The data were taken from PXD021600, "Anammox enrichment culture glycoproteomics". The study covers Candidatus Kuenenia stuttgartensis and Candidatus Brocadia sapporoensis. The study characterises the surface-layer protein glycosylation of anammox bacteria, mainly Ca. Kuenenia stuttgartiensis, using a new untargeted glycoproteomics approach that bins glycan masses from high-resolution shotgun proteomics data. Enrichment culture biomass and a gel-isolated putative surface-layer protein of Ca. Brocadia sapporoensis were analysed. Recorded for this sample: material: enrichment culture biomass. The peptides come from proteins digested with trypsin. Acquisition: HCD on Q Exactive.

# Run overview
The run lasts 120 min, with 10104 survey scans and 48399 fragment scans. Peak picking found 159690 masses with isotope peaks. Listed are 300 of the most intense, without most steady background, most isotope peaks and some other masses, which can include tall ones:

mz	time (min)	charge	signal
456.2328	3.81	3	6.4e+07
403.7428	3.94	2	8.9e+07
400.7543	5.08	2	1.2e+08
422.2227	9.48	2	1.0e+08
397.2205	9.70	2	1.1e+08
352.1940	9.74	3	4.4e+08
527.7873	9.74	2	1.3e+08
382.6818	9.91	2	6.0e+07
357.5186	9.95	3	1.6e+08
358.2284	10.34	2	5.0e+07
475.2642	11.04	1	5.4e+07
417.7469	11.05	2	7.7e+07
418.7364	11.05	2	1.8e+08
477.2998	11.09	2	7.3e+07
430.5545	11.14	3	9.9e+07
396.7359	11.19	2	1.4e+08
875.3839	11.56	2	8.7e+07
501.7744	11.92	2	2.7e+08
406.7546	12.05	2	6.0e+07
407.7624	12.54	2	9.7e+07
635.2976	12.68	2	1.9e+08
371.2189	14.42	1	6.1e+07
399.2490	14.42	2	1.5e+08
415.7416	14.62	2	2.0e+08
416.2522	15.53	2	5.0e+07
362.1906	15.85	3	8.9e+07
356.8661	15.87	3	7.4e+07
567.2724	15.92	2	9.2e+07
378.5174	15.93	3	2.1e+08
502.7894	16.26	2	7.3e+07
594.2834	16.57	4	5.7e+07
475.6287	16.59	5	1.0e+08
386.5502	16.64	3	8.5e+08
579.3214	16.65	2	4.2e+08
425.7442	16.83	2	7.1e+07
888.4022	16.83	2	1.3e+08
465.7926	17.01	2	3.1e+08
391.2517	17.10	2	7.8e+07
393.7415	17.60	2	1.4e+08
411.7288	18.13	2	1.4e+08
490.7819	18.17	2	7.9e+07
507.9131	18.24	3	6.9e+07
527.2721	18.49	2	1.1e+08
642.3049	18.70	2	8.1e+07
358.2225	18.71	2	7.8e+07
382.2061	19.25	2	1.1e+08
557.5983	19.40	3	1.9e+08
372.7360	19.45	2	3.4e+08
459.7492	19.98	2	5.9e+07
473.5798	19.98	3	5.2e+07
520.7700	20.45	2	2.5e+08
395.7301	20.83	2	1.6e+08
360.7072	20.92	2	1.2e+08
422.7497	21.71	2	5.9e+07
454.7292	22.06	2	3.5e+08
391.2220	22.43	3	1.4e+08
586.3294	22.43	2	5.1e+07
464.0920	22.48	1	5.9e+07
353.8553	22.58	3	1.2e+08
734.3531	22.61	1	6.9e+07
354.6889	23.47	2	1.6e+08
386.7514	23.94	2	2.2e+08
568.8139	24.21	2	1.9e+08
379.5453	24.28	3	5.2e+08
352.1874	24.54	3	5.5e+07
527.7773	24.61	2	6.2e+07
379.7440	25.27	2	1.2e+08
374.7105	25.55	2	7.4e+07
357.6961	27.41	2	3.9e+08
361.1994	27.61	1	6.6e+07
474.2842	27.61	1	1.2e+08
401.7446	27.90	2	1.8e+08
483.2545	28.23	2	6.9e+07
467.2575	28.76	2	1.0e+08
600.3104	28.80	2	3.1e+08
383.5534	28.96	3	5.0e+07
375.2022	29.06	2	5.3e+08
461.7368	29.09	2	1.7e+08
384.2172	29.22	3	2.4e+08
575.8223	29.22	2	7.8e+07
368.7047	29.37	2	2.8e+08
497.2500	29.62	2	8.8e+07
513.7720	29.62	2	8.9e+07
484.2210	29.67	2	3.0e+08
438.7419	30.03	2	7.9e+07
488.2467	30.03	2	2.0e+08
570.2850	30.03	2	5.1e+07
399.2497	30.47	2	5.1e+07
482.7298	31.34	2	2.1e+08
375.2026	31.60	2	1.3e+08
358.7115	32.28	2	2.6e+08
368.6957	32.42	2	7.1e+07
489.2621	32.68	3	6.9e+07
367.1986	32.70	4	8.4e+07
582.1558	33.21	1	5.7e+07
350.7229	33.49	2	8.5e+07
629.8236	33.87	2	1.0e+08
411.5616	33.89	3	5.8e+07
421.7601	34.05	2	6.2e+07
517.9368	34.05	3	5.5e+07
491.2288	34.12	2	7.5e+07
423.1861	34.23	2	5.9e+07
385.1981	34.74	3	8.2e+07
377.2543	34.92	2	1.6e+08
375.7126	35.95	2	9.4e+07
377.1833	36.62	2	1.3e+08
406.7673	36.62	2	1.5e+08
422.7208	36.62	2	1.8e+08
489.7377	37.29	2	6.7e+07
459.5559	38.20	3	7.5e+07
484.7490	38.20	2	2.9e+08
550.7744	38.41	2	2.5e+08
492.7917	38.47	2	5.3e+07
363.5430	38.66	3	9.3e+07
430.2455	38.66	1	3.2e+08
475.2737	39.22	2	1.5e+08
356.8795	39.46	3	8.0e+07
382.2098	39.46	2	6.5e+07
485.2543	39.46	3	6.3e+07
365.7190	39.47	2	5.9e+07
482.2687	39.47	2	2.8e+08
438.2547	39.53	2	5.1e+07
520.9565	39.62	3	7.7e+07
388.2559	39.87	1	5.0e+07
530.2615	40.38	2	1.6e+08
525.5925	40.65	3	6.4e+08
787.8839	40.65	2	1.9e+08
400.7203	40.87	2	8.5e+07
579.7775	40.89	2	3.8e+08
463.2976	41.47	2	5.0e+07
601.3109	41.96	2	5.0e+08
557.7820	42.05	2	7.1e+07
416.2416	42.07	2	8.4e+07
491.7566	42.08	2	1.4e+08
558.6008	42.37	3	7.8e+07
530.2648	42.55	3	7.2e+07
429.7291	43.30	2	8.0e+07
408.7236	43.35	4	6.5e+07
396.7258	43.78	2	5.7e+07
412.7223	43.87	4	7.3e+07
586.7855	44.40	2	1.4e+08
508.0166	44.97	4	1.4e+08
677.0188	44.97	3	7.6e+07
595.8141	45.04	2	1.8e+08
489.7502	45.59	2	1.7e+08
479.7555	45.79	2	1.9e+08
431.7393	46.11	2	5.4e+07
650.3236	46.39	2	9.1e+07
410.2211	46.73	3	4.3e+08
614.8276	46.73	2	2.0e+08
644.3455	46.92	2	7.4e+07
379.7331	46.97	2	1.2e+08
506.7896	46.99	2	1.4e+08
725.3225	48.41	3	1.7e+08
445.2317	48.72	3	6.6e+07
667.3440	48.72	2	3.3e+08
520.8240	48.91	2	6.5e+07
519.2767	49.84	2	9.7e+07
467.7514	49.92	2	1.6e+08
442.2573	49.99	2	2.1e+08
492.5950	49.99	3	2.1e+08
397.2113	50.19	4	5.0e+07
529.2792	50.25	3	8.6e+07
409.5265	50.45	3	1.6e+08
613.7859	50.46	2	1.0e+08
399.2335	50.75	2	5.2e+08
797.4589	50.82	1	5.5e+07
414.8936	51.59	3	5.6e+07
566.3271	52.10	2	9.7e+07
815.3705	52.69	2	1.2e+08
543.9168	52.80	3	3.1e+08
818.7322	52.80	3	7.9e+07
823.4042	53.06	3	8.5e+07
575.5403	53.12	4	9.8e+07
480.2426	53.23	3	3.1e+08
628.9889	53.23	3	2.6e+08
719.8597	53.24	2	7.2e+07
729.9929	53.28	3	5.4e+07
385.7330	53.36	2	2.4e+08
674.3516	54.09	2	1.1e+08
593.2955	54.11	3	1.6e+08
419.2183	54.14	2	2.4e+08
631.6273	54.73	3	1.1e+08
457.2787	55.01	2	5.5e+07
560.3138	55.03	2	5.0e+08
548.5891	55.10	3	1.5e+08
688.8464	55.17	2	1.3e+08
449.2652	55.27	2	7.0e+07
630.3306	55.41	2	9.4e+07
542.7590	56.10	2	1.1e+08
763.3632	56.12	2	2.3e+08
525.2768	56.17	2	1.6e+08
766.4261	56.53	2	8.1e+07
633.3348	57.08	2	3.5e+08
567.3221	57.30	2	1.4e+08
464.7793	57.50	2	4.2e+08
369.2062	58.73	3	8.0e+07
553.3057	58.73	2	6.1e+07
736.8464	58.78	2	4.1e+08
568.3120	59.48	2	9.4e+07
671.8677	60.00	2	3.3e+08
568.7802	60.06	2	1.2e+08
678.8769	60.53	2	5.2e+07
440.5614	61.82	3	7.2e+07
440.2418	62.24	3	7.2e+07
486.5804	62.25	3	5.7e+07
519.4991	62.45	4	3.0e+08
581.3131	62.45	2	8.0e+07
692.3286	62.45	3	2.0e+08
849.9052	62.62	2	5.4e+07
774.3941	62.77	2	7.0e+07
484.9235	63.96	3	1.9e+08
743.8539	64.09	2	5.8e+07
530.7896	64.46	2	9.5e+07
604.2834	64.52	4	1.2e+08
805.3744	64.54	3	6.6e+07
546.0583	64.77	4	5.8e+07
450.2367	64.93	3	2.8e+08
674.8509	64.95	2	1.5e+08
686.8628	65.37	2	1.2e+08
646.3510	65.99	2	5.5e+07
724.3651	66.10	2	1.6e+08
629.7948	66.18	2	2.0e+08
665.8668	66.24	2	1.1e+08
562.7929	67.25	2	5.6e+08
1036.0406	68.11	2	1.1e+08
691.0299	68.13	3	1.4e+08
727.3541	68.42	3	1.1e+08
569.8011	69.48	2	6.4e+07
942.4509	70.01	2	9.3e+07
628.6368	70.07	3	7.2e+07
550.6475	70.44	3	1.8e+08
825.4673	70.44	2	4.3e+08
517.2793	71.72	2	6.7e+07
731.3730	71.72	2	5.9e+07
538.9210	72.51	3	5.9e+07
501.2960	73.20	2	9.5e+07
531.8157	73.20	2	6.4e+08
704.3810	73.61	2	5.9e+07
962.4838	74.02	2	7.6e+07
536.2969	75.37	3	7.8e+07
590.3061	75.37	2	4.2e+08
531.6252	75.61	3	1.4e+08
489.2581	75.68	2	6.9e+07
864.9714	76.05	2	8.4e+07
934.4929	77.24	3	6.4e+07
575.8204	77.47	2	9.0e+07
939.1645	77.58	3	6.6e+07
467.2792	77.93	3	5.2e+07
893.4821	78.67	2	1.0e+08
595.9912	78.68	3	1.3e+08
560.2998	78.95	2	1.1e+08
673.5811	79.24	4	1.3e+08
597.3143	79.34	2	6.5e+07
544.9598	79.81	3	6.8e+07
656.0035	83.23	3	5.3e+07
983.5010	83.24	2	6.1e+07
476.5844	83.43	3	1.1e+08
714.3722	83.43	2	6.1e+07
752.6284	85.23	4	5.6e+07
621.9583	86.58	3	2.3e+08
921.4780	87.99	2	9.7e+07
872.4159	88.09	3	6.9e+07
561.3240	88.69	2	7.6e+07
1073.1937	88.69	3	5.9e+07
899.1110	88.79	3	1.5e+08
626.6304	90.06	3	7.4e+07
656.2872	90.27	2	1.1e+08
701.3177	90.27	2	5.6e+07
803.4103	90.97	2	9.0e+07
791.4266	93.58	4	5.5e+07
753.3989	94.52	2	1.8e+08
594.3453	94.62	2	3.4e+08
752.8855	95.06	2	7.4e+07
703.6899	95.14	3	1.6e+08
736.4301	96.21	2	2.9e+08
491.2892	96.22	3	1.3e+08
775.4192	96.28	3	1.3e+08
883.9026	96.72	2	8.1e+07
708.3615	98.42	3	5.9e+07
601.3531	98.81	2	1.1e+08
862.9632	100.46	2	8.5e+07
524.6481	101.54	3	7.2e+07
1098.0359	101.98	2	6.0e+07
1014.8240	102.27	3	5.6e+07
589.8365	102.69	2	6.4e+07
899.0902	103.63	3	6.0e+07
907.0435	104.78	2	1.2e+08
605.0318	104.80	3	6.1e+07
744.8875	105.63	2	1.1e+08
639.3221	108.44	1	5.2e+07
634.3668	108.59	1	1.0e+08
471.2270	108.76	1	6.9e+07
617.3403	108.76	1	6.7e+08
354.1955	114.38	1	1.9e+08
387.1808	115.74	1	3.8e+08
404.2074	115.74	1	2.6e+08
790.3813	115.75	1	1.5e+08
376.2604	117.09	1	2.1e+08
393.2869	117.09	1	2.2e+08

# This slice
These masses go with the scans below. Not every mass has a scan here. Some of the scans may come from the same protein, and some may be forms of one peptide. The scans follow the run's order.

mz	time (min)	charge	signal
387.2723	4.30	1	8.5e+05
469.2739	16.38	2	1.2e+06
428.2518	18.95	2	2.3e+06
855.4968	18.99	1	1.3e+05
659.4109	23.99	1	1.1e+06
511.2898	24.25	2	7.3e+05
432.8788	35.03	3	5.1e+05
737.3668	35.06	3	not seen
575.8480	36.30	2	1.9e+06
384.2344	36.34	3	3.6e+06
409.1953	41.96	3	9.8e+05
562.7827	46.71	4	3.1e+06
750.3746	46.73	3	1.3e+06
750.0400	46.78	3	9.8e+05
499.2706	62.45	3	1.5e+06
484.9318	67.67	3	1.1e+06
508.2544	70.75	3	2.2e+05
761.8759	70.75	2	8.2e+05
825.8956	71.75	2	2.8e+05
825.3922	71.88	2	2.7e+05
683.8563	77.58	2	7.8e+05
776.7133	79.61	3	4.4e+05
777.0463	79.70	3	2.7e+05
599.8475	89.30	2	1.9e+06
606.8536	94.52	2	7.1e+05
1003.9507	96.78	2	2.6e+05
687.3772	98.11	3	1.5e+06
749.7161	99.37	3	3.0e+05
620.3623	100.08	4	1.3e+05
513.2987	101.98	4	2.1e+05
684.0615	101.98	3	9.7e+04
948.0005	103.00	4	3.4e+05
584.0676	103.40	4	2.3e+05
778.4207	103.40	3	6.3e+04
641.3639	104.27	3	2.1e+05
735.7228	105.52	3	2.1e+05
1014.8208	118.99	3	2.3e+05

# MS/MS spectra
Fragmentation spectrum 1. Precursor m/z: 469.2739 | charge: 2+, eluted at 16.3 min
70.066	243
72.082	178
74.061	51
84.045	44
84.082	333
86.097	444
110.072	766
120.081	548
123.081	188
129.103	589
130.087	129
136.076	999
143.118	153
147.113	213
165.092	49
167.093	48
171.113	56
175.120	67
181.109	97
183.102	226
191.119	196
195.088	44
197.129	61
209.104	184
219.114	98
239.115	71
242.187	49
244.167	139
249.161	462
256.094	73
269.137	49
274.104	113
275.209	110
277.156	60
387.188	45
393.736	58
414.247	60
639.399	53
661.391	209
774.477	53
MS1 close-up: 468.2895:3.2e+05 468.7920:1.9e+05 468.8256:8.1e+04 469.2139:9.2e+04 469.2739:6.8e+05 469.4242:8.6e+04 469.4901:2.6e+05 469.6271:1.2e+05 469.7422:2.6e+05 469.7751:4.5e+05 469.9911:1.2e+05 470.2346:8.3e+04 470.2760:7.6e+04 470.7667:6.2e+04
Sequence: YLGSEIKK
Probability: 0.95
From: Chaperone protein DnaK (dnaK, Q1Q021, Kuenenia stuttgartiensis)
Explained peaks: 84.045 imm E-18; 84.082 imm K-17; 86.097 imm L/I; 129.103 y1-18; 130.087 y1-17; 136.076 imm Y; 147.113 y1; 249.161 a2; 256.094 internal GSE-18; 274.104 internal GSE; 275.209 y2; 277.156 b2; 387.188 internal LGSE; 661.391 y6; 774.477 y7

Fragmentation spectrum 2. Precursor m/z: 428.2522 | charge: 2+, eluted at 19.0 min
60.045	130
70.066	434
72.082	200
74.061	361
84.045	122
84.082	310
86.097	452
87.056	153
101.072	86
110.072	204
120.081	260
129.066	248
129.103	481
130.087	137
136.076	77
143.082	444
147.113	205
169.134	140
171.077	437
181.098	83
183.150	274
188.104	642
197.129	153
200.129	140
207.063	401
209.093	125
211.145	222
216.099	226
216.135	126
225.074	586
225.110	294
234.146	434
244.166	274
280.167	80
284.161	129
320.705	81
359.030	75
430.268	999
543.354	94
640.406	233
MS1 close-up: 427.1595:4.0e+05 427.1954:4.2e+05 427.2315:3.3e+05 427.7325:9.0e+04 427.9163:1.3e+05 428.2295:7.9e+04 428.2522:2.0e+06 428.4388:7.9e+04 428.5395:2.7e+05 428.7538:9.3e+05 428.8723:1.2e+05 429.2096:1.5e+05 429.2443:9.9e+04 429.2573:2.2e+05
Sequence: NTPLPVSK
Probability: 0.90
From: Chaperone protein DnaK (dnaK, Q1Q021, Kuenenia stuttgartiensis)
Explained peaks: 60.045 imm S; 70.066 imm P; 72.082 imm V; 74.061 imm T; 84.082 imm K-17; 86.097 imm L/I; 87.056 a1; 129.103 y1-18; 130.087 y1-17; 147.113 y1; 169.134 internal PV-28; 183.150 internal PL-28; 188.104 a2; 197.129 internal PV; 211.145 internal PL; 216.099 b2; 216.135 y2-18; 234.146 y2; 284.161 internal PVS; 320.705 y6^2; 430.268 y4; 543.354 y5; 640.406 y6

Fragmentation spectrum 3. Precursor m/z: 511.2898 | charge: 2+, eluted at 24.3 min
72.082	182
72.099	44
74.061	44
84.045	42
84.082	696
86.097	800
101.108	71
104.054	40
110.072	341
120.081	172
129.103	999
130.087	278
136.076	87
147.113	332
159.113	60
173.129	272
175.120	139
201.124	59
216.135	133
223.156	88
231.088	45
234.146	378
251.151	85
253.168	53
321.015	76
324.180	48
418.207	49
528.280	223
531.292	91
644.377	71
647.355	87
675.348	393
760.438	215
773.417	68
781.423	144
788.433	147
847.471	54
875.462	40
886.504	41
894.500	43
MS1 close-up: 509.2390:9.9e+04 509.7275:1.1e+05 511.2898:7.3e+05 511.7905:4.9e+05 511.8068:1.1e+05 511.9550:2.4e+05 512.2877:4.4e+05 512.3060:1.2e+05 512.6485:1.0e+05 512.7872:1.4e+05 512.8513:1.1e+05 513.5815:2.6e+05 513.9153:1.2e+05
Sequence: IREEFISK
Probability: 0.99
From: Chaperone protein DnaK (dnaK, Q1Q021, Kuenenia stuttgartiensis)
Explained peaks: 84.045 imm E-18; 84.082 imm K-17; 86.097 imm L/I; 101.108 imm K; 120.081 imm F; 129.103 y1-18; 130.087 y1-17; 147.113 y1; 173.129 internal IS-28; 201.124 internal IS; 216.135 y2-18; 234.146 y2; 253.168 b2-17; 528.280 b4; 647.355 a5; 675.348 b5; 760.438 a6; 788.433 b6; 847.471 a7; 875.462 b7

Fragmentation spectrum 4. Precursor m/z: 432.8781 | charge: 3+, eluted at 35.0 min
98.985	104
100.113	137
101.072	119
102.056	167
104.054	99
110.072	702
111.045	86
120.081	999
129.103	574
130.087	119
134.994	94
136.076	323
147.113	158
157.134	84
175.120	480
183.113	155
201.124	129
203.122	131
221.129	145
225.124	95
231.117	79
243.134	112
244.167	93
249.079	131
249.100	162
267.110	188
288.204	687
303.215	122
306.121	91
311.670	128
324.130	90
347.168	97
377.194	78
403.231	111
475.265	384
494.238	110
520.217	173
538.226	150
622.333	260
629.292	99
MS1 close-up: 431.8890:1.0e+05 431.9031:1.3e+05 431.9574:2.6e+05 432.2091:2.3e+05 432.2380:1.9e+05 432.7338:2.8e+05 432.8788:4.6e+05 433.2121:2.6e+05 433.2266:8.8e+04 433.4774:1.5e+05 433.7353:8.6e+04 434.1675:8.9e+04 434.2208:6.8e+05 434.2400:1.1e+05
Sequence: EHGVDLNEDIR
Probability: 0.99
From: Chaperone protein DnaK (dnaK, Q1Q021, Kuenenia stuttgartiensis)
Explained peaks: 102.056 a1; 110.072 imm H; 175.120 y1; 249.100 b2-18; 267.110 b2; 288.204 y2; 306.121 b3-18; 324.130 b3; 403.231 y3; 520.217 b5-18; 538.226 b5; 629.292 y5-17

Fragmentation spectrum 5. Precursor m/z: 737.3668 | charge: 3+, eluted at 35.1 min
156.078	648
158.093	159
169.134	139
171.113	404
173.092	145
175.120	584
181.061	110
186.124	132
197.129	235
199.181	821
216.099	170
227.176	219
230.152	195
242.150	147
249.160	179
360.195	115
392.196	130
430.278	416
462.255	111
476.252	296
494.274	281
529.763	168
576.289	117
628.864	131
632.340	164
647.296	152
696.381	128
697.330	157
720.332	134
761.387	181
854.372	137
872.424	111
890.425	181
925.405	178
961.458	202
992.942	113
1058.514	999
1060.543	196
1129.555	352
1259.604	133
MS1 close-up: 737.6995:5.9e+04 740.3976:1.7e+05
Sequence: LITKEDGGHEAPAEESDAIAR selected as M+1
Probability: 0.99
From: Chaperone protein DnaK (dnaK, Q1Q021, Kuenenia stuttgartiensis)
Explained peaks: 158.093 y1-17; 175.120 y1; 199.181 a2; 227.176 b2; 230.152 internal TK; 430.278 y4; 476.252 b9^2; 529.763 y10^2; 576.289 b11^2; 632.340 y6; 761.387 y7; 872.424 y8-18; 890.425 y8; 961.458 y9; 1058.514 y10; 1129.555 y11

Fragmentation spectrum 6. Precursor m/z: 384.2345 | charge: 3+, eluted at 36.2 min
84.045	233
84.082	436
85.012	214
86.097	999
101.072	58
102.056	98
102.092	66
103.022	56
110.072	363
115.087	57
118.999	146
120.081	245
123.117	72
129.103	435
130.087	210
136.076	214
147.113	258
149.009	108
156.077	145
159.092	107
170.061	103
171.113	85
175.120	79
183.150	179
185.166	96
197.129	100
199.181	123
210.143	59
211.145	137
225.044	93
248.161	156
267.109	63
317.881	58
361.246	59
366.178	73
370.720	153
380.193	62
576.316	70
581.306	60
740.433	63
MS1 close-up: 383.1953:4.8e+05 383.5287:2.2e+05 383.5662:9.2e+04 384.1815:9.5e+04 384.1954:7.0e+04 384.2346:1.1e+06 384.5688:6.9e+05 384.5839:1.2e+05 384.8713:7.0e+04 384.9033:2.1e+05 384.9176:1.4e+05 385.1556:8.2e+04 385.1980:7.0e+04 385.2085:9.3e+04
Sequence: TPLVHEIITK
Probability: 0.90
From: Chaperone protein DnaK (dnaK, Q1Q021, Kuenenia stuttgartiensis)
Explained peaks: 84.045 imm E-18; 84.082 imm K-17; 86.097 imm L/I; 102.056 imm E; 110.072 imm H; 129.103 y1-18; 130.087 y1-17; 147.113 y1; 171.113 a2; 248.161 y2; 361.246 y3; 366.178 internal VHE; 370.720 y6^2; 380.193 internal HEI; 576.316 internal PLVHE; 740.433 y6

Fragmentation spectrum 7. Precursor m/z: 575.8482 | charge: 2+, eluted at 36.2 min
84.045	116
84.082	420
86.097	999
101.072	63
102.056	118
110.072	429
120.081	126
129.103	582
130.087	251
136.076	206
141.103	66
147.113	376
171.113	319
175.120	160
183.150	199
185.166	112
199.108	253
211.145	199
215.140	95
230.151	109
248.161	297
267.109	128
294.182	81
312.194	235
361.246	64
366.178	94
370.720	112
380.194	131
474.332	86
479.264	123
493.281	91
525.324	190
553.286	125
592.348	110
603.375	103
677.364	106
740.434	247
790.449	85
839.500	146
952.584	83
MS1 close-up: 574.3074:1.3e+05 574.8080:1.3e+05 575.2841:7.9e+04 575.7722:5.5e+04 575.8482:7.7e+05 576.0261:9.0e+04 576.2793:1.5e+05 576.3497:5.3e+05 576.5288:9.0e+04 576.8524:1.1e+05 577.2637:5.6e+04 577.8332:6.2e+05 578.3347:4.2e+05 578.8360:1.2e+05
The same neutral mass as scan 6, at another charge and at about the same time. Recurring here: that scan's y1, y2, y3, y6 and y6^2.
Sequence: TPLVHEIITK
Probability: 0.99
From: Chaperone protein DnaK (dnaK, Q1Q021, Kuenenia stuttgartiensis)
Explained peaks: 84.045 imm E-18; 84.082 imm K-17; 86.097 imm L/I; 102.056 imm E; 110.072 imm H; 129.103 y1-18; 130.087 y1-17; 147.113 y1; 171.113 a2; 183.150 internal PL-28; 199.108 b2; 211.145 internal PL; 215.140 internal IT; 230.151 y2-18; 248.161 y2; 267.109 internal HE; 294.182 b3-18; 312.194 b3; 361.246 y3; 366.178 internal VHE; 370.720 y6^2; 380.194 internal HEI; 474.332 y4; 479.264 internal LVHE; 493.281 internal HEII; 525.324 y9^2; 603.375 y5; 677.364 b6; 740.434 y6; 790.449 b7; 839.500 y7; 952.584 y8

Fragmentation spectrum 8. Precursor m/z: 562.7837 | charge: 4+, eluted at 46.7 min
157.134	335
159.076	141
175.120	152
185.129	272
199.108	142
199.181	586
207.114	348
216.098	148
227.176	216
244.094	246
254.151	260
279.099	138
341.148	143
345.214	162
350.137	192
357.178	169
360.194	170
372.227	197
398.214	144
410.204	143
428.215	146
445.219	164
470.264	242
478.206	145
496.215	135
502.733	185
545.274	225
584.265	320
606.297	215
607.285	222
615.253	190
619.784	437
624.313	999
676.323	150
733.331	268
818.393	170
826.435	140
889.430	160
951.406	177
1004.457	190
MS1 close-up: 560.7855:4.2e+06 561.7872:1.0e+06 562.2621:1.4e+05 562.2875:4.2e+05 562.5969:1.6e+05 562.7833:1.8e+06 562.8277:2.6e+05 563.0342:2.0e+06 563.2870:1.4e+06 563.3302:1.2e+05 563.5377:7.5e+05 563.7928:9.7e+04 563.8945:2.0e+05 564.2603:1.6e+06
Sequence: IINEPTSAAIAYDAGHPENHK
Probability: 0.99
From: Chaperone protein DnaK (dnaK, Q1Q021, Kuenenia stuttgartiensis)
Explained peaks: 157.134 internal AI-28; 159.076 internal SA; 185.129 internal AI; 199.108 internal PT; 199.181 a2; 216.098 internal NE-28; 227.176 b2; 244.094 internal NE; 279.099 internal YD; 341.148 internal NEP; 350.137 internal AYD; 357.178 internal INE; 398.214 y3; 428.215 internal PTSAA; 445.219 y8^2; 470.264 b4; 478.206 internal HPEN; 502.733 y9^2; 584.265 y10^2; 606.297 y5-18; 607.285 y5-17; 619.784 y11^2; 624.313 y5; 676.323 y12^2; 818.393 y7; 826.435 b8; 889.430 y8; 1004.457 y9

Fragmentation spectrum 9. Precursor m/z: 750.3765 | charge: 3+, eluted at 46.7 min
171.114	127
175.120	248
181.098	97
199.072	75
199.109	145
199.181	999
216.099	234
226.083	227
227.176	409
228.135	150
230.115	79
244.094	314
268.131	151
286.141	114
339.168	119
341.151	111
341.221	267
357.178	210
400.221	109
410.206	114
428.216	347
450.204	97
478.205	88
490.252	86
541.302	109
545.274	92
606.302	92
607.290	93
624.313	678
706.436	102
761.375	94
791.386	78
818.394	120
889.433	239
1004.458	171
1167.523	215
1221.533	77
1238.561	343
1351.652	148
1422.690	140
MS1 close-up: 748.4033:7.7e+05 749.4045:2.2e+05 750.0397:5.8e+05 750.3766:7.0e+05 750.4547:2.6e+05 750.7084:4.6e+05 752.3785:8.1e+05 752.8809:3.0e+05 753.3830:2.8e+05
Sequence: IINEPTSAAIAYDAGHPENHK selected as M+1
Probability: 0.99
From: Chaperone protein DnaK (dnaK, Q1Q021, Kuenenia stuttgartiensis)
Explained peaks: 171.114 internal PT-28; 181.098 internal PT-18; 199.109 internal PT; 199.181 a2; 216.099 internal NE-28; 226.083 internal NE-18; 227.176 b2; 228.135 internal IN; 230.115 internal SAA; 244.094 internal NE; 268.131 internal PTS-18; 286.141 internal PTS; 339.168 internal INE-18; 341.221 b3; 357.178 internal INE; 428.216 internal PTSAA; 478.205 internal HPEN; 541.302 internal PTSAAI; 606.302 y5-18; 607.290 y5-17; 624.313 y5; 761.375 y6; 818.394 y7; 889.433 y8; 1004.458 y9; 1167.523 y10; 1221.533 y11-17; 1238.561 y11; 1351.652 y12; 1422.690 y13

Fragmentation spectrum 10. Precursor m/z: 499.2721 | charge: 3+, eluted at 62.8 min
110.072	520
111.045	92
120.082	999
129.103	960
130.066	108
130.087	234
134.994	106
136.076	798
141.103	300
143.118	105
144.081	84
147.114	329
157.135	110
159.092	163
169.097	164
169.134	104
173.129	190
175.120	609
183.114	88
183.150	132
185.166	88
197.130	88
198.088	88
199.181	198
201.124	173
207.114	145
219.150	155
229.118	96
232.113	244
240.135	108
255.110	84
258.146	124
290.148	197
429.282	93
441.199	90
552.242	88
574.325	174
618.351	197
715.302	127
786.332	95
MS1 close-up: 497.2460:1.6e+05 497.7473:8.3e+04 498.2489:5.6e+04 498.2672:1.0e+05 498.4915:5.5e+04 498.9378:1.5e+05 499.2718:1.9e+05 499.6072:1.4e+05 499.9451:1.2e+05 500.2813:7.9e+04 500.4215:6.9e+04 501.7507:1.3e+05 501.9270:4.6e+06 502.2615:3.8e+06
Sequence: KAVITVPAYFDDR selected as M+1
Probability: 0.80
Not ruled out: something unlisted [0.20]
From: Chaperone protein DnaK (dnaK, Q1Q021, Kuenenia stuttgartiensis), if the peptide is right
Explained peaks: 120.082 imm F; 136.076 imm Y; 141.103 b3-18^2; 175.120 y1; 183.114 b2-17; 290.148 y2; 552.242 y4; 715.302 y5; 786.332 y6

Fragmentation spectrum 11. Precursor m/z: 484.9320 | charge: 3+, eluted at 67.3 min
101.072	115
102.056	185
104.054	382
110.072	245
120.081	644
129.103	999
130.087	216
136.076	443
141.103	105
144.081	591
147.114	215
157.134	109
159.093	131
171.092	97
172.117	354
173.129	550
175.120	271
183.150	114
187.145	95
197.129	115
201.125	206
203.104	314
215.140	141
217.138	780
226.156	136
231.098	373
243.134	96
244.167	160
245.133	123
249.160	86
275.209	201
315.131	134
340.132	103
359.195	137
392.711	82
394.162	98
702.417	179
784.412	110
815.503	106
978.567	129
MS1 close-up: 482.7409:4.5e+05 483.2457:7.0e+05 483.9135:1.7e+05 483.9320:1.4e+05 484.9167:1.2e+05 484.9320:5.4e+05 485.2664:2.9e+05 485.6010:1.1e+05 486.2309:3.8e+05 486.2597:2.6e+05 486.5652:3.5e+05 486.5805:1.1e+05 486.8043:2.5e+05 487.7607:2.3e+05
Sequence: MITEYINEALKK
Probability: 0.99
From: HicB-like antitoxin of toxin-antitoxin system domain-containing protein (KsCSTR_17980, Q1Q2A8, Kuenenia stuttgartiensis)
Explained peaks: 102.056 imm E; 104.054 imm M; 129.103 y1-18; 130.087 y1-17; 136.076 imm Y; 147.114 y1; 217.138 a2; 245.133 b2; 275.209 y2; 315.131 internal NEA; 394.162 internal TEY; 702.417 y6; 815.503 y7; 978.567 y8

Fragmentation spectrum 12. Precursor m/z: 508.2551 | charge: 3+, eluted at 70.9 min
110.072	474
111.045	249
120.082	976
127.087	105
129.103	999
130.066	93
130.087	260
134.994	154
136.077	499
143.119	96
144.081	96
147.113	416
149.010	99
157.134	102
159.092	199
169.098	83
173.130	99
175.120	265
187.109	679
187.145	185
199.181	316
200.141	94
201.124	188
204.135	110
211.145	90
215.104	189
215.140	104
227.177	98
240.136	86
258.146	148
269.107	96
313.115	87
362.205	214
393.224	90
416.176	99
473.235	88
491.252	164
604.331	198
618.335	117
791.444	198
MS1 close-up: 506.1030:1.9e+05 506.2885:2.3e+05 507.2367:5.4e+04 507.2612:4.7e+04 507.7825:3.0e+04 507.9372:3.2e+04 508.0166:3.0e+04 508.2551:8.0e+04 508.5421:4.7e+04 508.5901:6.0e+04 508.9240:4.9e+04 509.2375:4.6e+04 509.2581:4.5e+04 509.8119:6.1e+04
Sequence: DVESNFNIIESQK
Probability: 0.90
From: Chaperone protein DnaK (dnaK, Q1Q021, Kuenenia stuttgartiensis)
Explained peaks: 120.082 imm F; 129.103 y1-18; 130.087 y1-17; 147.113 y1; 187.109 a2; 215.104 b2; 258.146 y2-17; 362.205 y3; 473.235 y4-18; 491.252 y4; 604.331 y5

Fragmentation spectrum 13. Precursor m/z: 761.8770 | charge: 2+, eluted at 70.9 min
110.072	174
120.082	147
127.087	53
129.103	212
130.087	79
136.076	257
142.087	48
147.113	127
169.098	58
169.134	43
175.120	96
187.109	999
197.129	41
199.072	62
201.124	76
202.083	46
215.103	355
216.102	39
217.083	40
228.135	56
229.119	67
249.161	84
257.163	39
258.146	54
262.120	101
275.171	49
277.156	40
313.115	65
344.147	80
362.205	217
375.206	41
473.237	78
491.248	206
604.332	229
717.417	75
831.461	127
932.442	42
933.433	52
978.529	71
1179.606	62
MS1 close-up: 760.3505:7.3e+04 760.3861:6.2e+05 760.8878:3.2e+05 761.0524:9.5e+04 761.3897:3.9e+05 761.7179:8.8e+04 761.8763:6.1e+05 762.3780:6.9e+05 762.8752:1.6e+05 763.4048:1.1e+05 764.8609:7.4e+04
Same neutral mass as scan 12, in a different charge state and at about the same time. Shared peaks include that scan's b2, y1, y3, y4 and y5.
Sequence: DVESNFNIIESQK
Probability: 0.99
From: Chaperone protein DnaK (dnaK, Q1Q021, Kuenenia stuttgartiensis)
Explained peaks: 120.082 imm F; 129.103 y1-18; 130.087 y1-17; 147.113 y1; 187.109 a2; 199.072 internal ES-18; 201.124 internal VE-28; 202.083 internal SN; 215.103 b2; 217.083 internal ES; 228.135 internal NI; 229.119 internal VE; 257.163 y2-18; 258.146 y2-17; 262.120 internal NF; 275.171 y2; 344.147 b3; 362.205 y3; 375.206 internal FNI; 473.237 y4-18; 491.248 y4; 604.332 y5; 717.417 y6; 831.461 y7; 978.529 y8; 1179.606 y10

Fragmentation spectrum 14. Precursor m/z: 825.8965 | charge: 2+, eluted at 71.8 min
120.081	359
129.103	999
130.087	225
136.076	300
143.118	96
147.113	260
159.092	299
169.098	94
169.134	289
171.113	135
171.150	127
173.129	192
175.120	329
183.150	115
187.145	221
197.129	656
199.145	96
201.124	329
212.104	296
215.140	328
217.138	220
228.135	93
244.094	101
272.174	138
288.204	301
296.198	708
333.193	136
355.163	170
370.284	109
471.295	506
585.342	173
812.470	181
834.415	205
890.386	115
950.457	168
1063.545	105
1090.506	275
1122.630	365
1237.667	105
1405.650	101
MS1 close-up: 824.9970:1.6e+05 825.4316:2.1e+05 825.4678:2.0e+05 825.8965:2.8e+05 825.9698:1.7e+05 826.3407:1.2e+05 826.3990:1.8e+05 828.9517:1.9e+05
Sequence: LMDSISLEDENDIR selected as M+1
Probability: 0.75
Not ruled out: something unlisted [0.25]
From: Chaperone protein DnaK (dnaK, Q1Q021, Kuenenia stuttgartiensis), if the peptide is right
Explained peaks: 175.120 y1; 217.138 a2; 288.204 y2; 890.386 y7; 1090.506 y9; 1405.650 y12

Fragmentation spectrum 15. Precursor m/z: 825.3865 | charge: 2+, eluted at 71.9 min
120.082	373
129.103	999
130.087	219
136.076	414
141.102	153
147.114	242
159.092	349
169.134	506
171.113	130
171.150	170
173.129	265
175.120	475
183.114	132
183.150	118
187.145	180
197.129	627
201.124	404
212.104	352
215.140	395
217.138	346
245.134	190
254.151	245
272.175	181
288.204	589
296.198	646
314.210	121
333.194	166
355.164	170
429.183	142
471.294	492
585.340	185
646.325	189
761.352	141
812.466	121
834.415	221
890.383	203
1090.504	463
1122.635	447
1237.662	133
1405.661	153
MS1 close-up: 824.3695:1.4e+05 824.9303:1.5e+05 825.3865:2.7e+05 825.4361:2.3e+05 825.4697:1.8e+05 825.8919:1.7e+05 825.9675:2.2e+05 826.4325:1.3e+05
Sequence: LMDSISLEDENDIR
Probability: 0.90
From: Chaperone protein DnaK (dnaK, Q1Q021, Kuenenia stuttgartiensis)
Explained peaks: 175.120 y1; 217.138 a2; 245.134 b2; 288.204 y2; 429.183 b4-18; 646.325 y5; 761.352 y6; 890.383 y7; 1090.504 y9; 1405.661 y12
Probable second peptide in the scan: ITVVDPNVNLNPNLK/2 at m/z 825.47, with 147.114 y1; 215.140 b2; 314.210 b3; 471.294 y4; 585.340 y5; 812.466 y7; 1122.635 y10; 1237.662 y11

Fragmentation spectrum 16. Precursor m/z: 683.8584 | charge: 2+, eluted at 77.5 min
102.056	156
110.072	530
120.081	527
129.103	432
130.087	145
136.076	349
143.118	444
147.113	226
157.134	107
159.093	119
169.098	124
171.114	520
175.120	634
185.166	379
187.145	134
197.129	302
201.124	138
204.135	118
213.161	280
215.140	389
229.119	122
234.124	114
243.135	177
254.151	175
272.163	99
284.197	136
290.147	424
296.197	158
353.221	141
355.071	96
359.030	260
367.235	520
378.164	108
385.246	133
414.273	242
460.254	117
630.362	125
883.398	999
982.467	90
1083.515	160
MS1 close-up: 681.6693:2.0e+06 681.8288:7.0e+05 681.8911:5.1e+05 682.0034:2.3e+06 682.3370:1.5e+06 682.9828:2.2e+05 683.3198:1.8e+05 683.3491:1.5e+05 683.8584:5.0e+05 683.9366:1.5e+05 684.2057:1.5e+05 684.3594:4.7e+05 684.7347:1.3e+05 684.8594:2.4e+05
Sequence: AVITVPAYFDDR
Probability: 0.99
From: Chaperone protein DnaK (dnaK, Q1Q021, Kuenenia stuttgartiensis)
Explained peaks: 120.081 imm F; 136.076 imm Y; 143.118 a2; 169.098 internal PA; 171.114 b2; 175.120 y1; 185.166 internal VI-28; 187.145 internal IT-28; 197.129 internal VP; 201.124 internal TV; 213.161 internal VI; 215.140 internal IT; 284.197 b3; 290.147 y2; 367.235 b4-18; 385.246 b4; 883.398 y7; 982.467 y8; 1083.515 y9

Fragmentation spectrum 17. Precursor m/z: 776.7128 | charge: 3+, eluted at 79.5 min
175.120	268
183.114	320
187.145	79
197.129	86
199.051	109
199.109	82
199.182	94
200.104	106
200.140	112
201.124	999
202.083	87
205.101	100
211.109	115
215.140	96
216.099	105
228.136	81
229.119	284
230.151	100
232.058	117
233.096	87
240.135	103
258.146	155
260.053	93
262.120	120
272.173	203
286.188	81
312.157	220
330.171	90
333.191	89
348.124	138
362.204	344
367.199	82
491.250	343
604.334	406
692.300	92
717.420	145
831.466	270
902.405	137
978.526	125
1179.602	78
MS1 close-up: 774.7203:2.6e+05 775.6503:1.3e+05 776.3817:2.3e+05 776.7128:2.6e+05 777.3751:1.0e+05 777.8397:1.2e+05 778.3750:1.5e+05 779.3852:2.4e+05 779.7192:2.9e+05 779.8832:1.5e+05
Sequence: EVTMDTKDVESNFNIIESQK selected as M+1
Probability: 0.90
From: Chaperone protein DnaK (dnaK, Q1Q021, Kuenenia stuttgartiensis)
Explained peaks: 200.140 internal NI-28; 201.124 a2; 202.083 internal SN; 205.101 internal TM-28; 211.109 b2-18; 216.099 internal SQ; 228.136 internal NI; 229.119 b2; 230.151 internal TK; 233.096 internal TM; 258.146 y2-17; 262.120 internal NF; 312.157 b3-18; 330.171 b3; 348.124 internal TMD; 362.204 y3; 491.250 y4; 604.334 y5; 717.420 y6; 831.466 y7; 902.405 b8-18; 978.526 y8; 1179.602 y10

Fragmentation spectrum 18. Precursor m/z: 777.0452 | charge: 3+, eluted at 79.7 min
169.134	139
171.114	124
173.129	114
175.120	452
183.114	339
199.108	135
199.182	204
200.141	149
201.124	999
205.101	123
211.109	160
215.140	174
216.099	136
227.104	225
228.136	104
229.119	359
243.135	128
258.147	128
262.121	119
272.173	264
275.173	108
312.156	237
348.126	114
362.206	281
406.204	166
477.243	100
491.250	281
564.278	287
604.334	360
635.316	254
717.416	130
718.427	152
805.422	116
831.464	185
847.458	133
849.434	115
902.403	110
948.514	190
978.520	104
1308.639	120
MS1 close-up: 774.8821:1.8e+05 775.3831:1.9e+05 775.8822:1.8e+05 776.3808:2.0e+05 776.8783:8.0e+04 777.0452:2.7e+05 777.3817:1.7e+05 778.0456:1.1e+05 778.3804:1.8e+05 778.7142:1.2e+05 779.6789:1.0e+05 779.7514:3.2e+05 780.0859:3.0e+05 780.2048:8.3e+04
Sequence: EVTMDTKDVESNFNIIESQK selected as M+2
Probability: 0.90
From: Chaperone protein DnaK (dnaK, Q1Q021, Kuenenia stuttgartiensis)
Explained peaks: 200.141 internal NI-28; 201.124 a2; 211.109 b2-18; 215.140 internal IE-28; 216.099 internal SQ; 228.136 internal NI; 229.119 b2; 243.135 internal IE; 258.147 y2-17; 262.121 internal NF; 275.173 y2; 312.156 b3-18; 348.126 internal TMD; 362.206 y3; 491.250 y4; 604.334 y5; 717.416 y6; 831.464 y7; 902.403 b8-18; 978.520 y8; 1308.639 y11

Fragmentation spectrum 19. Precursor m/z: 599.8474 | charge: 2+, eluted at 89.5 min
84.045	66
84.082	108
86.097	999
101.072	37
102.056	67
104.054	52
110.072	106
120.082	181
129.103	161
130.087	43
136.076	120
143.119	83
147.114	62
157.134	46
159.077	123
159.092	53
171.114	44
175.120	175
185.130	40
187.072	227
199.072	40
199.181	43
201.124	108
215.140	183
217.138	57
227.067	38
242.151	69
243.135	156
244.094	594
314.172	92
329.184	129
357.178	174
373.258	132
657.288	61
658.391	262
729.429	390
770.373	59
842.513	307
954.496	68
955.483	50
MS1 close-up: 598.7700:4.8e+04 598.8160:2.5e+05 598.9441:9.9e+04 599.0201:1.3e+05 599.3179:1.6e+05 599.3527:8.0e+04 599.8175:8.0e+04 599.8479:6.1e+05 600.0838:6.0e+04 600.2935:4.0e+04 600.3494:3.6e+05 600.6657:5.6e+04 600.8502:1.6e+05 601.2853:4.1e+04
Sequence: DAGLLAGLDVVR
Probability: 0.99
From: Chaperone protein DnaK (dnaK, Q1Q021, Kuenenia stuttgartiensis)
Explained peaks: 86.097 imm L/I; 143.119 internal GL-28; 157.134 internal LA-28; 159.077 a2; 171.114 internal GL; 175.120 y1; 185.130 internal LA; 187.072 b2; 242.151 internal AGL; 244.094 b3; 314.172 internal DVV; 329.184 a4; 357.178 b4; 373.258 y3; 658.391 y6; 729.429 y7; 842.513 y8

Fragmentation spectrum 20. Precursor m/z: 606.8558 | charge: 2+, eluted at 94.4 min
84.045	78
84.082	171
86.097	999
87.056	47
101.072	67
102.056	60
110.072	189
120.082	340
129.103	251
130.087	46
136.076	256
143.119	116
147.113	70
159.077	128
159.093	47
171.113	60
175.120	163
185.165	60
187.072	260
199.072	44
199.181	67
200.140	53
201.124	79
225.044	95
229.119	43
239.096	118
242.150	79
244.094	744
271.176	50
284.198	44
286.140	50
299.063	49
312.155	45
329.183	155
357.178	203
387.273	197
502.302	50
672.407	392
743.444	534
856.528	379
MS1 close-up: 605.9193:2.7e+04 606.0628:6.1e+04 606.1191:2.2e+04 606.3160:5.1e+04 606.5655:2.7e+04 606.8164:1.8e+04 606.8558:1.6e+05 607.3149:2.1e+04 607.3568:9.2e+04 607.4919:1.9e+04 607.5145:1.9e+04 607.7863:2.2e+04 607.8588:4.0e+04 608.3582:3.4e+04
Sequence: DAGLLAGLD[Methyl]VVR
Probability: 0.25
Not ruled out: DAGLLAGLDVVR[Methyl] [0.25]; something unlisted [0.50]
From: Chaperone protein DnaK (dnaK, Q1Q021, Kuenenia stuttgartiensis), if the peptide is right
Explained peaks under the best match: 86.097 imm L/I; 143.119 internal GL-28; 159.077 a2; 171.113 internal GL; 175.120 y1; 187.072 b2; 201.124 internal D[Methyl]V-28; 229.119 internal D[Methyl]V; 242.150 internal AGL; 244.094 b3; 284.198 internal GLL; 329.183 a4; 357.178 b4; 502.302 y4; 672.407 y6; 743.444 y7; 856.528 y8

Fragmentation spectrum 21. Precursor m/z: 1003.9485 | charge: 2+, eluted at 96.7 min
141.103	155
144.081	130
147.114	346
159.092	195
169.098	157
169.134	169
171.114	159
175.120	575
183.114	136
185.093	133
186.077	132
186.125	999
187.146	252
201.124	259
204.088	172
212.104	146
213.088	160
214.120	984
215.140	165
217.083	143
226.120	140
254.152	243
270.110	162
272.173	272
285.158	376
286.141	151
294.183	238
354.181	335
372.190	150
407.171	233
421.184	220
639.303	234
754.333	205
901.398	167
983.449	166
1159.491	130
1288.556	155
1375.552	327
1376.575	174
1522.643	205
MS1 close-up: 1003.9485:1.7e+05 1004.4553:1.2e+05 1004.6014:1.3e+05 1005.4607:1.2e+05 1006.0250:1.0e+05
Sequence: NVASLFSEEEFDSEEFK
Probability: 0.99
From: Chaperone protein DnaK (dnaK, Q1Q021, Kuenenia stuttgartiensis)
Explained peaks: 147.114 y1; 171.114 internal VA; 183.114 internal SL-18; 186.125 a2; 201.124 internal SL; 214.120 b2; 217.083 internal SE; 285.158 b3; 294.183 y2; 354.181 b4-18; 372.190 b4; 639.303 y5; 754.333 y6; 901.398 y7; 1159.491 y9; 1375.552 y11; 1522.643 y12

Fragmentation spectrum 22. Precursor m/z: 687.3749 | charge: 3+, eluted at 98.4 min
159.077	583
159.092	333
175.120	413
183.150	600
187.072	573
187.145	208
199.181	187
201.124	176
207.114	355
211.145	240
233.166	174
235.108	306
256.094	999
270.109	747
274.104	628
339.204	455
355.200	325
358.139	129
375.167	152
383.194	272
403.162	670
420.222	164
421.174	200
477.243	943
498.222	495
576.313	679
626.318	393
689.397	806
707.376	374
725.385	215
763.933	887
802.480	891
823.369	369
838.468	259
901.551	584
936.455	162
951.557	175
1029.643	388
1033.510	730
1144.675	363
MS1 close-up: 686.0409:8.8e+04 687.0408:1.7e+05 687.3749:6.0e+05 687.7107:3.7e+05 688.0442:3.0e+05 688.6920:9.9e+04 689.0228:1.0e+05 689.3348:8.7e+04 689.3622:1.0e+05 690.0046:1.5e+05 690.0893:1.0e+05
Sequence: DASFIPGDIDKVILVGGSTR
Probability: 0.99
From: Chaperone protein DnaK (dnaK, Q1Q021, Kuenenia stuttgartiensis)
Explained peaks: 159.077 a2; 175.120 y1; 183.150 internal IP-28; 187.072 b2; 207.114 internal SF-28; 211.145 internal IP; 235.108 internal SF; 256.094 b3-18; 270.109 internal PGD; 274.104 b3; 383.194 internal IPGD; 403.162 b4-18; 420.222 y4; 421.174 b4; 477.243 y5; 498.222 internal PGDID; 576.313 y6; 626.318 internal PGDIDK; 689.397 y7; 763.933 y15^2; 802.480 y8; 901.551 y9; 1029.643 y10; 1144.675 y11

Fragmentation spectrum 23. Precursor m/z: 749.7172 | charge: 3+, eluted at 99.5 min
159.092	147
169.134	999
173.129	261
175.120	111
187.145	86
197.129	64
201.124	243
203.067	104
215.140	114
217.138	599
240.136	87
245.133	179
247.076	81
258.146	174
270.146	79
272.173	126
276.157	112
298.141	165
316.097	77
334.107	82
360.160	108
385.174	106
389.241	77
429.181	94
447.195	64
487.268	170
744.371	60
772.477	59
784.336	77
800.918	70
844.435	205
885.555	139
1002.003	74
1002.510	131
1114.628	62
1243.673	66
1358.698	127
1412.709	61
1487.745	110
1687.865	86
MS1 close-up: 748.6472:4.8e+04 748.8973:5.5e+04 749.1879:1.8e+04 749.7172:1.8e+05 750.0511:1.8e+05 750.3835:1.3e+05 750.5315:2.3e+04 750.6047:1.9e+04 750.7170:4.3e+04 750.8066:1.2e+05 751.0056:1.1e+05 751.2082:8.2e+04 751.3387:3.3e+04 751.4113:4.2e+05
Relative to scan 15, this peptide measures about 597.37 Da heavier. The peaks in common include scan 15's b2. Shifted by that mass: that scan's y1 to 772.477 (y6 here), y2 to 885.555 (y7 here), y5 to 1243.673 (y10 here), y6 to 1358.698 (y11 here), y7 to 1487.745 (y12 here).
Sequence: LMDSISLEDENDIRNLLEK
Probability: 0.99
From: Chaperone protein DnaK (dnaK, Q1Q021, Kuenenia stuttgartiensis)
Explained peaks: 173.129 internal SI-28; 201.124 internal SI; 203.067 internal DS; 217.138 a2; 245.133 b2; 247.076 internal MD; 258.146 y2-18; 276.157 y2; 316.097 internal MDS-18; 334.107 internal MDS; 360.160 b3; 389.241 y3; 429.181 b4-18; 447.195 b4; 744.371 y12^2; 772.477 y6; 800.918 y13^2; 844.435 y14^2; 885.555 y7; 1002.003 y17^2; 1002.510 y17^2 isotope; 1114.628 y9; 1243.673 y10; 1358.698 y11; 1487.745 y12; 1687.865 y14

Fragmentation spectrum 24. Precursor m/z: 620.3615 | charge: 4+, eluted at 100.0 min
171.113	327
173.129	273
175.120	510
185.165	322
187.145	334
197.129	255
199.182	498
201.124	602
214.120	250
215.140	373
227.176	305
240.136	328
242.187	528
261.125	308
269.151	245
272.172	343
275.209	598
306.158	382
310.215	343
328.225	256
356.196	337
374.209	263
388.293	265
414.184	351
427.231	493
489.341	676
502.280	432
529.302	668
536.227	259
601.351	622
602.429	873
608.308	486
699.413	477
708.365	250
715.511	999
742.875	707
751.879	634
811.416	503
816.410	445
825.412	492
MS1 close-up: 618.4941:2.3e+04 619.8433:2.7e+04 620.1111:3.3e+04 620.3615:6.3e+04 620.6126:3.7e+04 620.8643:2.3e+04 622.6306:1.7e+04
Sequence: LGEKEFRPEEISSFILLTLKK selected as M+1
Probability: 0.99
From: Chaperone protein DnaK (dnaK, Q1Q021, Kuenenia stuttgartiensis)
Explained peaks: 171.113 b2; 275.209 y2; 310.215 internal LLT-18; 328.225 internal LLT; 388.293 y3; 489.341 y4; 602.429 y5; 608.308 b10^2; 708.365 b12^2; 715.511 y6; 742.875 b13-18^2; 751.879 b13^2; 816.410 b14-18^2; 825.412 b14^2

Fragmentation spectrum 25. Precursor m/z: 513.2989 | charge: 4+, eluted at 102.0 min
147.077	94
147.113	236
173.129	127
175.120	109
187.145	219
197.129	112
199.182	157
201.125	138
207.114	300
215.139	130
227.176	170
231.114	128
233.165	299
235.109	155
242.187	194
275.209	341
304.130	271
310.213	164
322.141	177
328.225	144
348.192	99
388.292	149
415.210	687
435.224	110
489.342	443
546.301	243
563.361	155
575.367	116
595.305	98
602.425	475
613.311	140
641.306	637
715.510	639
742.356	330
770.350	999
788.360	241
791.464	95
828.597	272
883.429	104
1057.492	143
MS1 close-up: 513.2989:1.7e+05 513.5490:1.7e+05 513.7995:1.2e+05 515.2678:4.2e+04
Sequence: EFRPEEISSFILLTLKK
Probability: 0.99
From: Chaperone protein DnaK (dnaK, Q1Q021, Kuenenia stuttgartiensis)
Explained peaks: 147.113 y1; 173.129 internal IS-28; 187.145 internal LT-28; 197.129 internal LT-18; 199.182 internal IL-28; 201.125 internal IS; 207.114 internal SF-28; 215.139 internal LT; 227.176 internal IL; 235.109 internal SF; 242.187 internal LK; 275.209 y2; 304.130 internal SSF-18; 310.213 internal LLT-18; 322.141 internal SSF; 328.225 internal LLT; 348.192 internal SFI; 388.292 y3; 415.210 b3-18; 435.224 internal ISSF; 489.342 y4; 575.367 y10^2; 602.425 y5; 641.306 b5-18; 715.510 y6; 770.350 b6-18; 788.360 b6; 828.597 y7; 883.429 b7-18; 1057.492 b9-18

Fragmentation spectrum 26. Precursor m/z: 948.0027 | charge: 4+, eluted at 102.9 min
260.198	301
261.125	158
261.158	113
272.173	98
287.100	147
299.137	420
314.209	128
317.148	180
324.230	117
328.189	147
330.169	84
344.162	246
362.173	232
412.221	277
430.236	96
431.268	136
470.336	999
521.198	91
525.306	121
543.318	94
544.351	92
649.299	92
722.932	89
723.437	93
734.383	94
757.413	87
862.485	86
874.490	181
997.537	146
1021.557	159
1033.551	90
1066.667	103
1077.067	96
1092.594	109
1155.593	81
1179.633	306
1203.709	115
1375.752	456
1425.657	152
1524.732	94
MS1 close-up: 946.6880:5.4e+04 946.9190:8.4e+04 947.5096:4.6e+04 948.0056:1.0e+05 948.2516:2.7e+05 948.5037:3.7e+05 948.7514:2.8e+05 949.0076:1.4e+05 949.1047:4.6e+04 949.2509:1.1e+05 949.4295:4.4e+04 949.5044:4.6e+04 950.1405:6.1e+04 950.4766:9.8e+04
Sequence: TQSILVDITPYTFGTSAVGDYDGAIHHNVFVPIIK
Probability: 0.90
From: Chaperone protein DnaK (dnaK, Q1Q021, Kuenenia stuttgartiensis)
Explained peaks: 260.198 y2; 261.125 internal PY; 299.137 b3-18; 314.209 internal SIL; 317.148 b3; 324.230 internal PII; 328.189 internal LVD; 330.169 internal DIT; 344.162 internal TPY-18; 362.173 internal TPY; 412.221 b4-18; 430.236 b4; 470.336 y4; 525.306 b5-18; 543.318 b5; 722.932 y13^2; 723.437 y13^2 isotope; 757.413 b7; 997.537 y18^2; 1155.593 y22^2; 1203.709 y10

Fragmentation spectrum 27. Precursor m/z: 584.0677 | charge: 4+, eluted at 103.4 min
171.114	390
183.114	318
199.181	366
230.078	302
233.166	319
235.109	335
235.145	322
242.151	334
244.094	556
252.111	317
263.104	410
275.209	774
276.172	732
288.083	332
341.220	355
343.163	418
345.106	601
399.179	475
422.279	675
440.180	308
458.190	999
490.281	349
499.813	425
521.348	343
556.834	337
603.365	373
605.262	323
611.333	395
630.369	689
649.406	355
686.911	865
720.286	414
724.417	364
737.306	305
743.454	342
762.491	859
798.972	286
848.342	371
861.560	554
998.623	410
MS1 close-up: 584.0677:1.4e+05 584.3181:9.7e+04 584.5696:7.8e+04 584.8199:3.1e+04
Sequence: LGGDDFDQLLFNHVLQVFKK
Probability: 0.99
From: Chaperone protein DnaK (dnaK, Q1Q021, Kuenenia stuttgartiensis)
Explained peaks: 171.114 b2; 230.078 internal GGD; 235.109 internal DF-28; 242.151 internal QL; 244.094 internal DQ; 252.111 internal NH; 263.104 internal DF; 275.209 y2; 276.172 internal FK; 288.083 internal GDD; 341.220 internal VLQ; 343.163 b4; 345.106 internal GGDD; 399.179 internal FNH; 422.279 y3; 440.180 b5-18; 458.190 b5; 499.813 y8^2; 521.348 y4; 556.834 y9^2; 605.262 b6; 630.369 y10^2; 649.406 y5; 686.911 y11^2; 720.286 b7; 743.454 y12^2; 762.491 y6; 798.972 y13-17^2; 848.342 b8; 861.560 y7; 998.623 y8

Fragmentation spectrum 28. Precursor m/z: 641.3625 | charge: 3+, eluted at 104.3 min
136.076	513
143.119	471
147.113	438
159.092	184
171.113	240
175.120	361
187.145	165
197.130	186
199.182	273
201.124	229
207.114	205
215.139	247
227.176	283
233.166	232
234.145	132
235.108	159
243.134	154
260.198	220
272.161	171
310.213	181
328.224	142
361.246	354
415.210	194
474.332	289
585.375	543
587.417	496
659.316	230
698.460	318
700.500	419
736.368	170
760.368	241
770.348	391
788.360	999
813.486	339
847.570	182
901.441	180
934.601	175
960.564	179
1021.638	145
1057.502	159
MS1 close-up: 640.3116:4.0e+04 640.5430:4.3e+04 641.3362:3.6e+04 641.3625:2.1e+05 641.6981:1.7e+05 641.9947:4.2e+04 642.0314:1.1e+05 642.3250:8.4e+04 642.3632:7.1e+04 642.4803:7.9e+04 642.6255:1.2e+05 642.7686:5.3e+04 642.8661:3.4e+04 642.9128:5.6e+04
Compared with scan 25, the neutral mass is about 128.10 Da lighter. Shared peaks include scan 25's b6 and y1. Shifted by that mass: that scan's y3 to 260.198 (y2 here), y4 to 361.246 (y3 here), y5 to 474.332 (y4 here), y6 to 587.417 (y5 here), y7 to 700.500 (y6 here).
Sequence: EFRPEEISSFILLTLK
Probability: 0.99
From: Chaperone protein DnaK (dnaK, Q1Q021, Kuenenia stuttgartiensis)
Explained peaks: 147.113 y1; 187.145 internal LT-28; 197.130 internal LT-18; 199.182 internal IL-28; 201.124 internal IS; 207.114 internal SF-28; 215.139 internal LT; 227.176 internal IL; 235.108 internal SF; 243.134 internal EI; 260.198 y2; 310.213 internal LLT-18; 328.224 internal LLT; 361.246 y3; 415.210 b3-18; 474.332 y4; 587.417 y5; 659.316 b5; 700.500 y6; 760.368 a6; 770.348 b6-18; 788.360 b6; 847.570 y7; 901.441 b7; 934.601 y8; 1021.638 y9; 1057.502 b9-18

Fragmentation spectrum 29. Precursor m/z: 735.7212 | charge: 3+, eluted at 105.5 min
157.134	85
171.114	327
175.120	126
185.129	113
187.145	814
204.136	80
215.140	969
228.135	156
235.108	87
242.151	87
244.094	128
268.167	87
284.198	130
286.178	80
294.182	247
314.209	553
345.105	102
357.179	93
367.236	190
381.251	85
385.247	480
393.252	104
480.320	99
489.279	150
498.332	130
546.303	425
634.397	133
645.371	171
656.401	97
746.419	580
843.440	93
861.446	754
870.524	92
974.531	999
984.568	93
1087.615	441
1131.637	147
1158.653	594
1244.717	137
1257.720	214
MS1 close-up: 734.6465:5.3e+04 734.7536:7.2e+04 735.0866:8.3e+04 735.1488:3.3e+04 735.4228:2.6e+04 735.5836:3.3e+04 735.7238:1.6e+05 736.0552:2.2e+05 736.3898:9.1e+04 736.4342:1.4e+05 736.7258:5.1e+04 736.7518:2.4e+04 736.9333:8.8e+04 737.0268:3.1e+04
Compared with scan 27, this peptide measures about 128.10 Da lighter. The peaks in common include that scan's b2. Shifted by that mass: scan 27's y3 to 294.182 (y2 here), y4 to 393.252 (y3 here), y6 to 634.397 (y5 here), y8 to 870.524 (y7 here).
Sequence: LGGDDFDQLLFNHVLQVFK
Probability: 0.99
From: Chaperone protein DnaK (dnaK, Q1Q021, Kuenenia stuttgartiensis)
Explained peaks: 171.114 b2; 228.135 b3; 294.182 y2; 367.236 y6^2; 393.252 y3; 634.397 y5; 870.524 y7; 984.568 y8; 1131.637 y9; 1244.717 y10
Probable second peptide in the scan: TLVAILDTVGSINR/2 at m/z 736.43, with 175.120 y1; 215.140 b2; 314.209 b3; 385.247 b4; 489.279 y4; 498.332 b5; 546.303 y5; 645.371 y6; 746.419 y7; 861.446 y8; 974.531 y9; 1087.615 y10; 1158.653 y11; 1257.720 y12

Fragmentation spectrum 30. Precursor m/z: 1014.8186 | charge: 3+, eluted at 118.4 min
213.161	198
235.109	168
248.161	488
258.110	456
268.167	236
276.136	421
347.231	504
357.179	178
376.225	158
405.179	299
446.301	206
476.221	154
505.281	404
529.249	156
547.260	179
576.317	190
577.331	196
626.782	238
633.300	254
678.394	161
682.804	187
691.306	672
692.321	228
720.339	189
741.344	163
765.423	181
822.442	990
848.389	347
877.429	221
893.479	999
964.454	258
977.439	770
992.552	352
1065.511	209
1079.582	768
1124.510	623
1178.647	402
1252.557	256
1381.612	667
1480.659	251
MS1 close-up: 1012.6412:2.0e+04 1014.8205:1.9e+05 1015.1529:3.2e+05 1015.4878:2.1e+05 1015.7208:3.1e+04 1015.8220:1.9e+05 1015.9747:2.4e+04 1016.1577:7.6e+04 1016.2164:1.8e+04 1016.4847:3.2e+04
Sequence: no peptide assigned

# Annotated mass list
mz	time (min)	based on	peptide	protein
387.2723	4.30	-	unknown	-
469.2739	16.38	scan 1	YLGSEIKK	dnaK
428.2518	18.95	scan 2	NTPLPVSK	dnaK
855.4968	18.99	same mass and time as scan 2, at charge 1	NTPLPVSK	dnaK
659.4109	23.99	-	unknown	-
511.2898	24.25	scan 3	IREEFISK	dnaK
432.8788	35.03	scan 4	EHGVDLNEDIR	dnaK
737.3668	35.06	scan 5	LITKEDGGHEAPAEESDAIAR selected as M+1	dnaK
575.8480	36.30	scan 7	TPLVHEIITK	dnaK
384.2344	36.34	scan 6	TPLVHEIITK	dnaK
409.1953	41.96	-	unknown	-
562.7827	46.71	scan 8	IINEPTSAAIAYDAGHPENHK	dnaK
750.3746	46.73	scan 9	IINEPTSAAIAYDAGHPENHK selected as M+1	dnaK
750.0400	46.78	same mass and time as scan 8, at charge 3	IINEPTSAAIAYDAGHPENHK	dnaK
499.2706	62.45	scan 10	KAVITVPAYFDDR selected as M+1 (uncertain)	dnaK, if the peptide is right
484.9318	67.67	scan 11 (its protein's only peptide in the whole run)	MITEYINEALKK	HicB-like antitoxin of toxin-antitoxin system domain-containing protein (Q1Q2A8) (rests on one peptide)
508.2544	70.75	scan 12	DVESNFNIIESQK	dnaK
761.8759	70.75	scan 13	DVESNFNIIESQK	dnaK
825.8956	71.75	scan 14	LMDSISLEDENDIR selected as M+1 (uncertain)	dnaK, if the peptide is right
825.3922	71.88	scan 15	LMDSISLEDENDIR	dnaK
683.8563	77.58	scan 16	AVITVPAYFDDR	dnaK
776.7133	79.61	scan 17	EVTMDTKDVESNFNIIESQK selected as M+1	dnaK
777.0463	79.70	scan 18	EVTMDTKDVESNFNIIESQK selected as M+2	dnaK
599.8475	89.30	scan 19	DAGLLAGLDVVR	dnaK
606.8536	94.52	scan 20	DAGLLAGLD[Methyl]VVR (only a guess)	dnaK, if the peptide is right
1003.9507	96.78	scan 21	NVASLFSEEEFDSEEFK	dnaK
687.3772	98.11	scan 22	DASFIPGDIDKVILVGGSTR	dnaK
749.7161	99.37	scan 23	LMDSISLEDENDIRNLLEK	dnaK
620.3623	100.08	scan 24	LGEKEFRPEEISSFILLTLKK selected as M+1	dnaK
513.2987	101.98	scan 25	EFRPEEISSFILLTLKK	dnaK
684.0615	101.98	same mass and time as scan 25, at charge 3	EFRPEEISSFILLTLKK	dnaK
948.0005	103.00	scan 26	TQSILVDITPYTFGTSAVGDYDGAIHHNVFVPIIK	dnaK
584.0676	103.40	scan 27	LGGDDFDQLLFNHVLQVFKK	dnaK
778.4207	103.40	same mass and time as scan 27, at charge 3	LGGDDFDQLLFNHVLQVFKK	dnaK
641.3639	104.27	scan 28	EFRPEEISSFILLTLK	dnaK
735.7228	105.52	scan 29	LGGDDFDQLLFNHVLQVFK	dnaK
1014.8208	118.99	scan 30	unknown	-

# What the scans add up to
- Scans 1, 2, 3, 4, 5, 6, 7, 8, 9, 12, 13, 15, 16, 17, 18, 19, 21, 22, 23, 24, 25, 26, 27, 28 and 29: 21 peptides of Chaperone protein DnaK (dnaK, Q1Q021, Kuenenia stuttgartiensis). These scans cover residues 80-100, 105-124, 131-163, 197-227, 251-258, 292-321, 353-387, 389-396, 471-528 and 539-557 of its 586 residues. Scans 10, 14 and 20 may belong here too.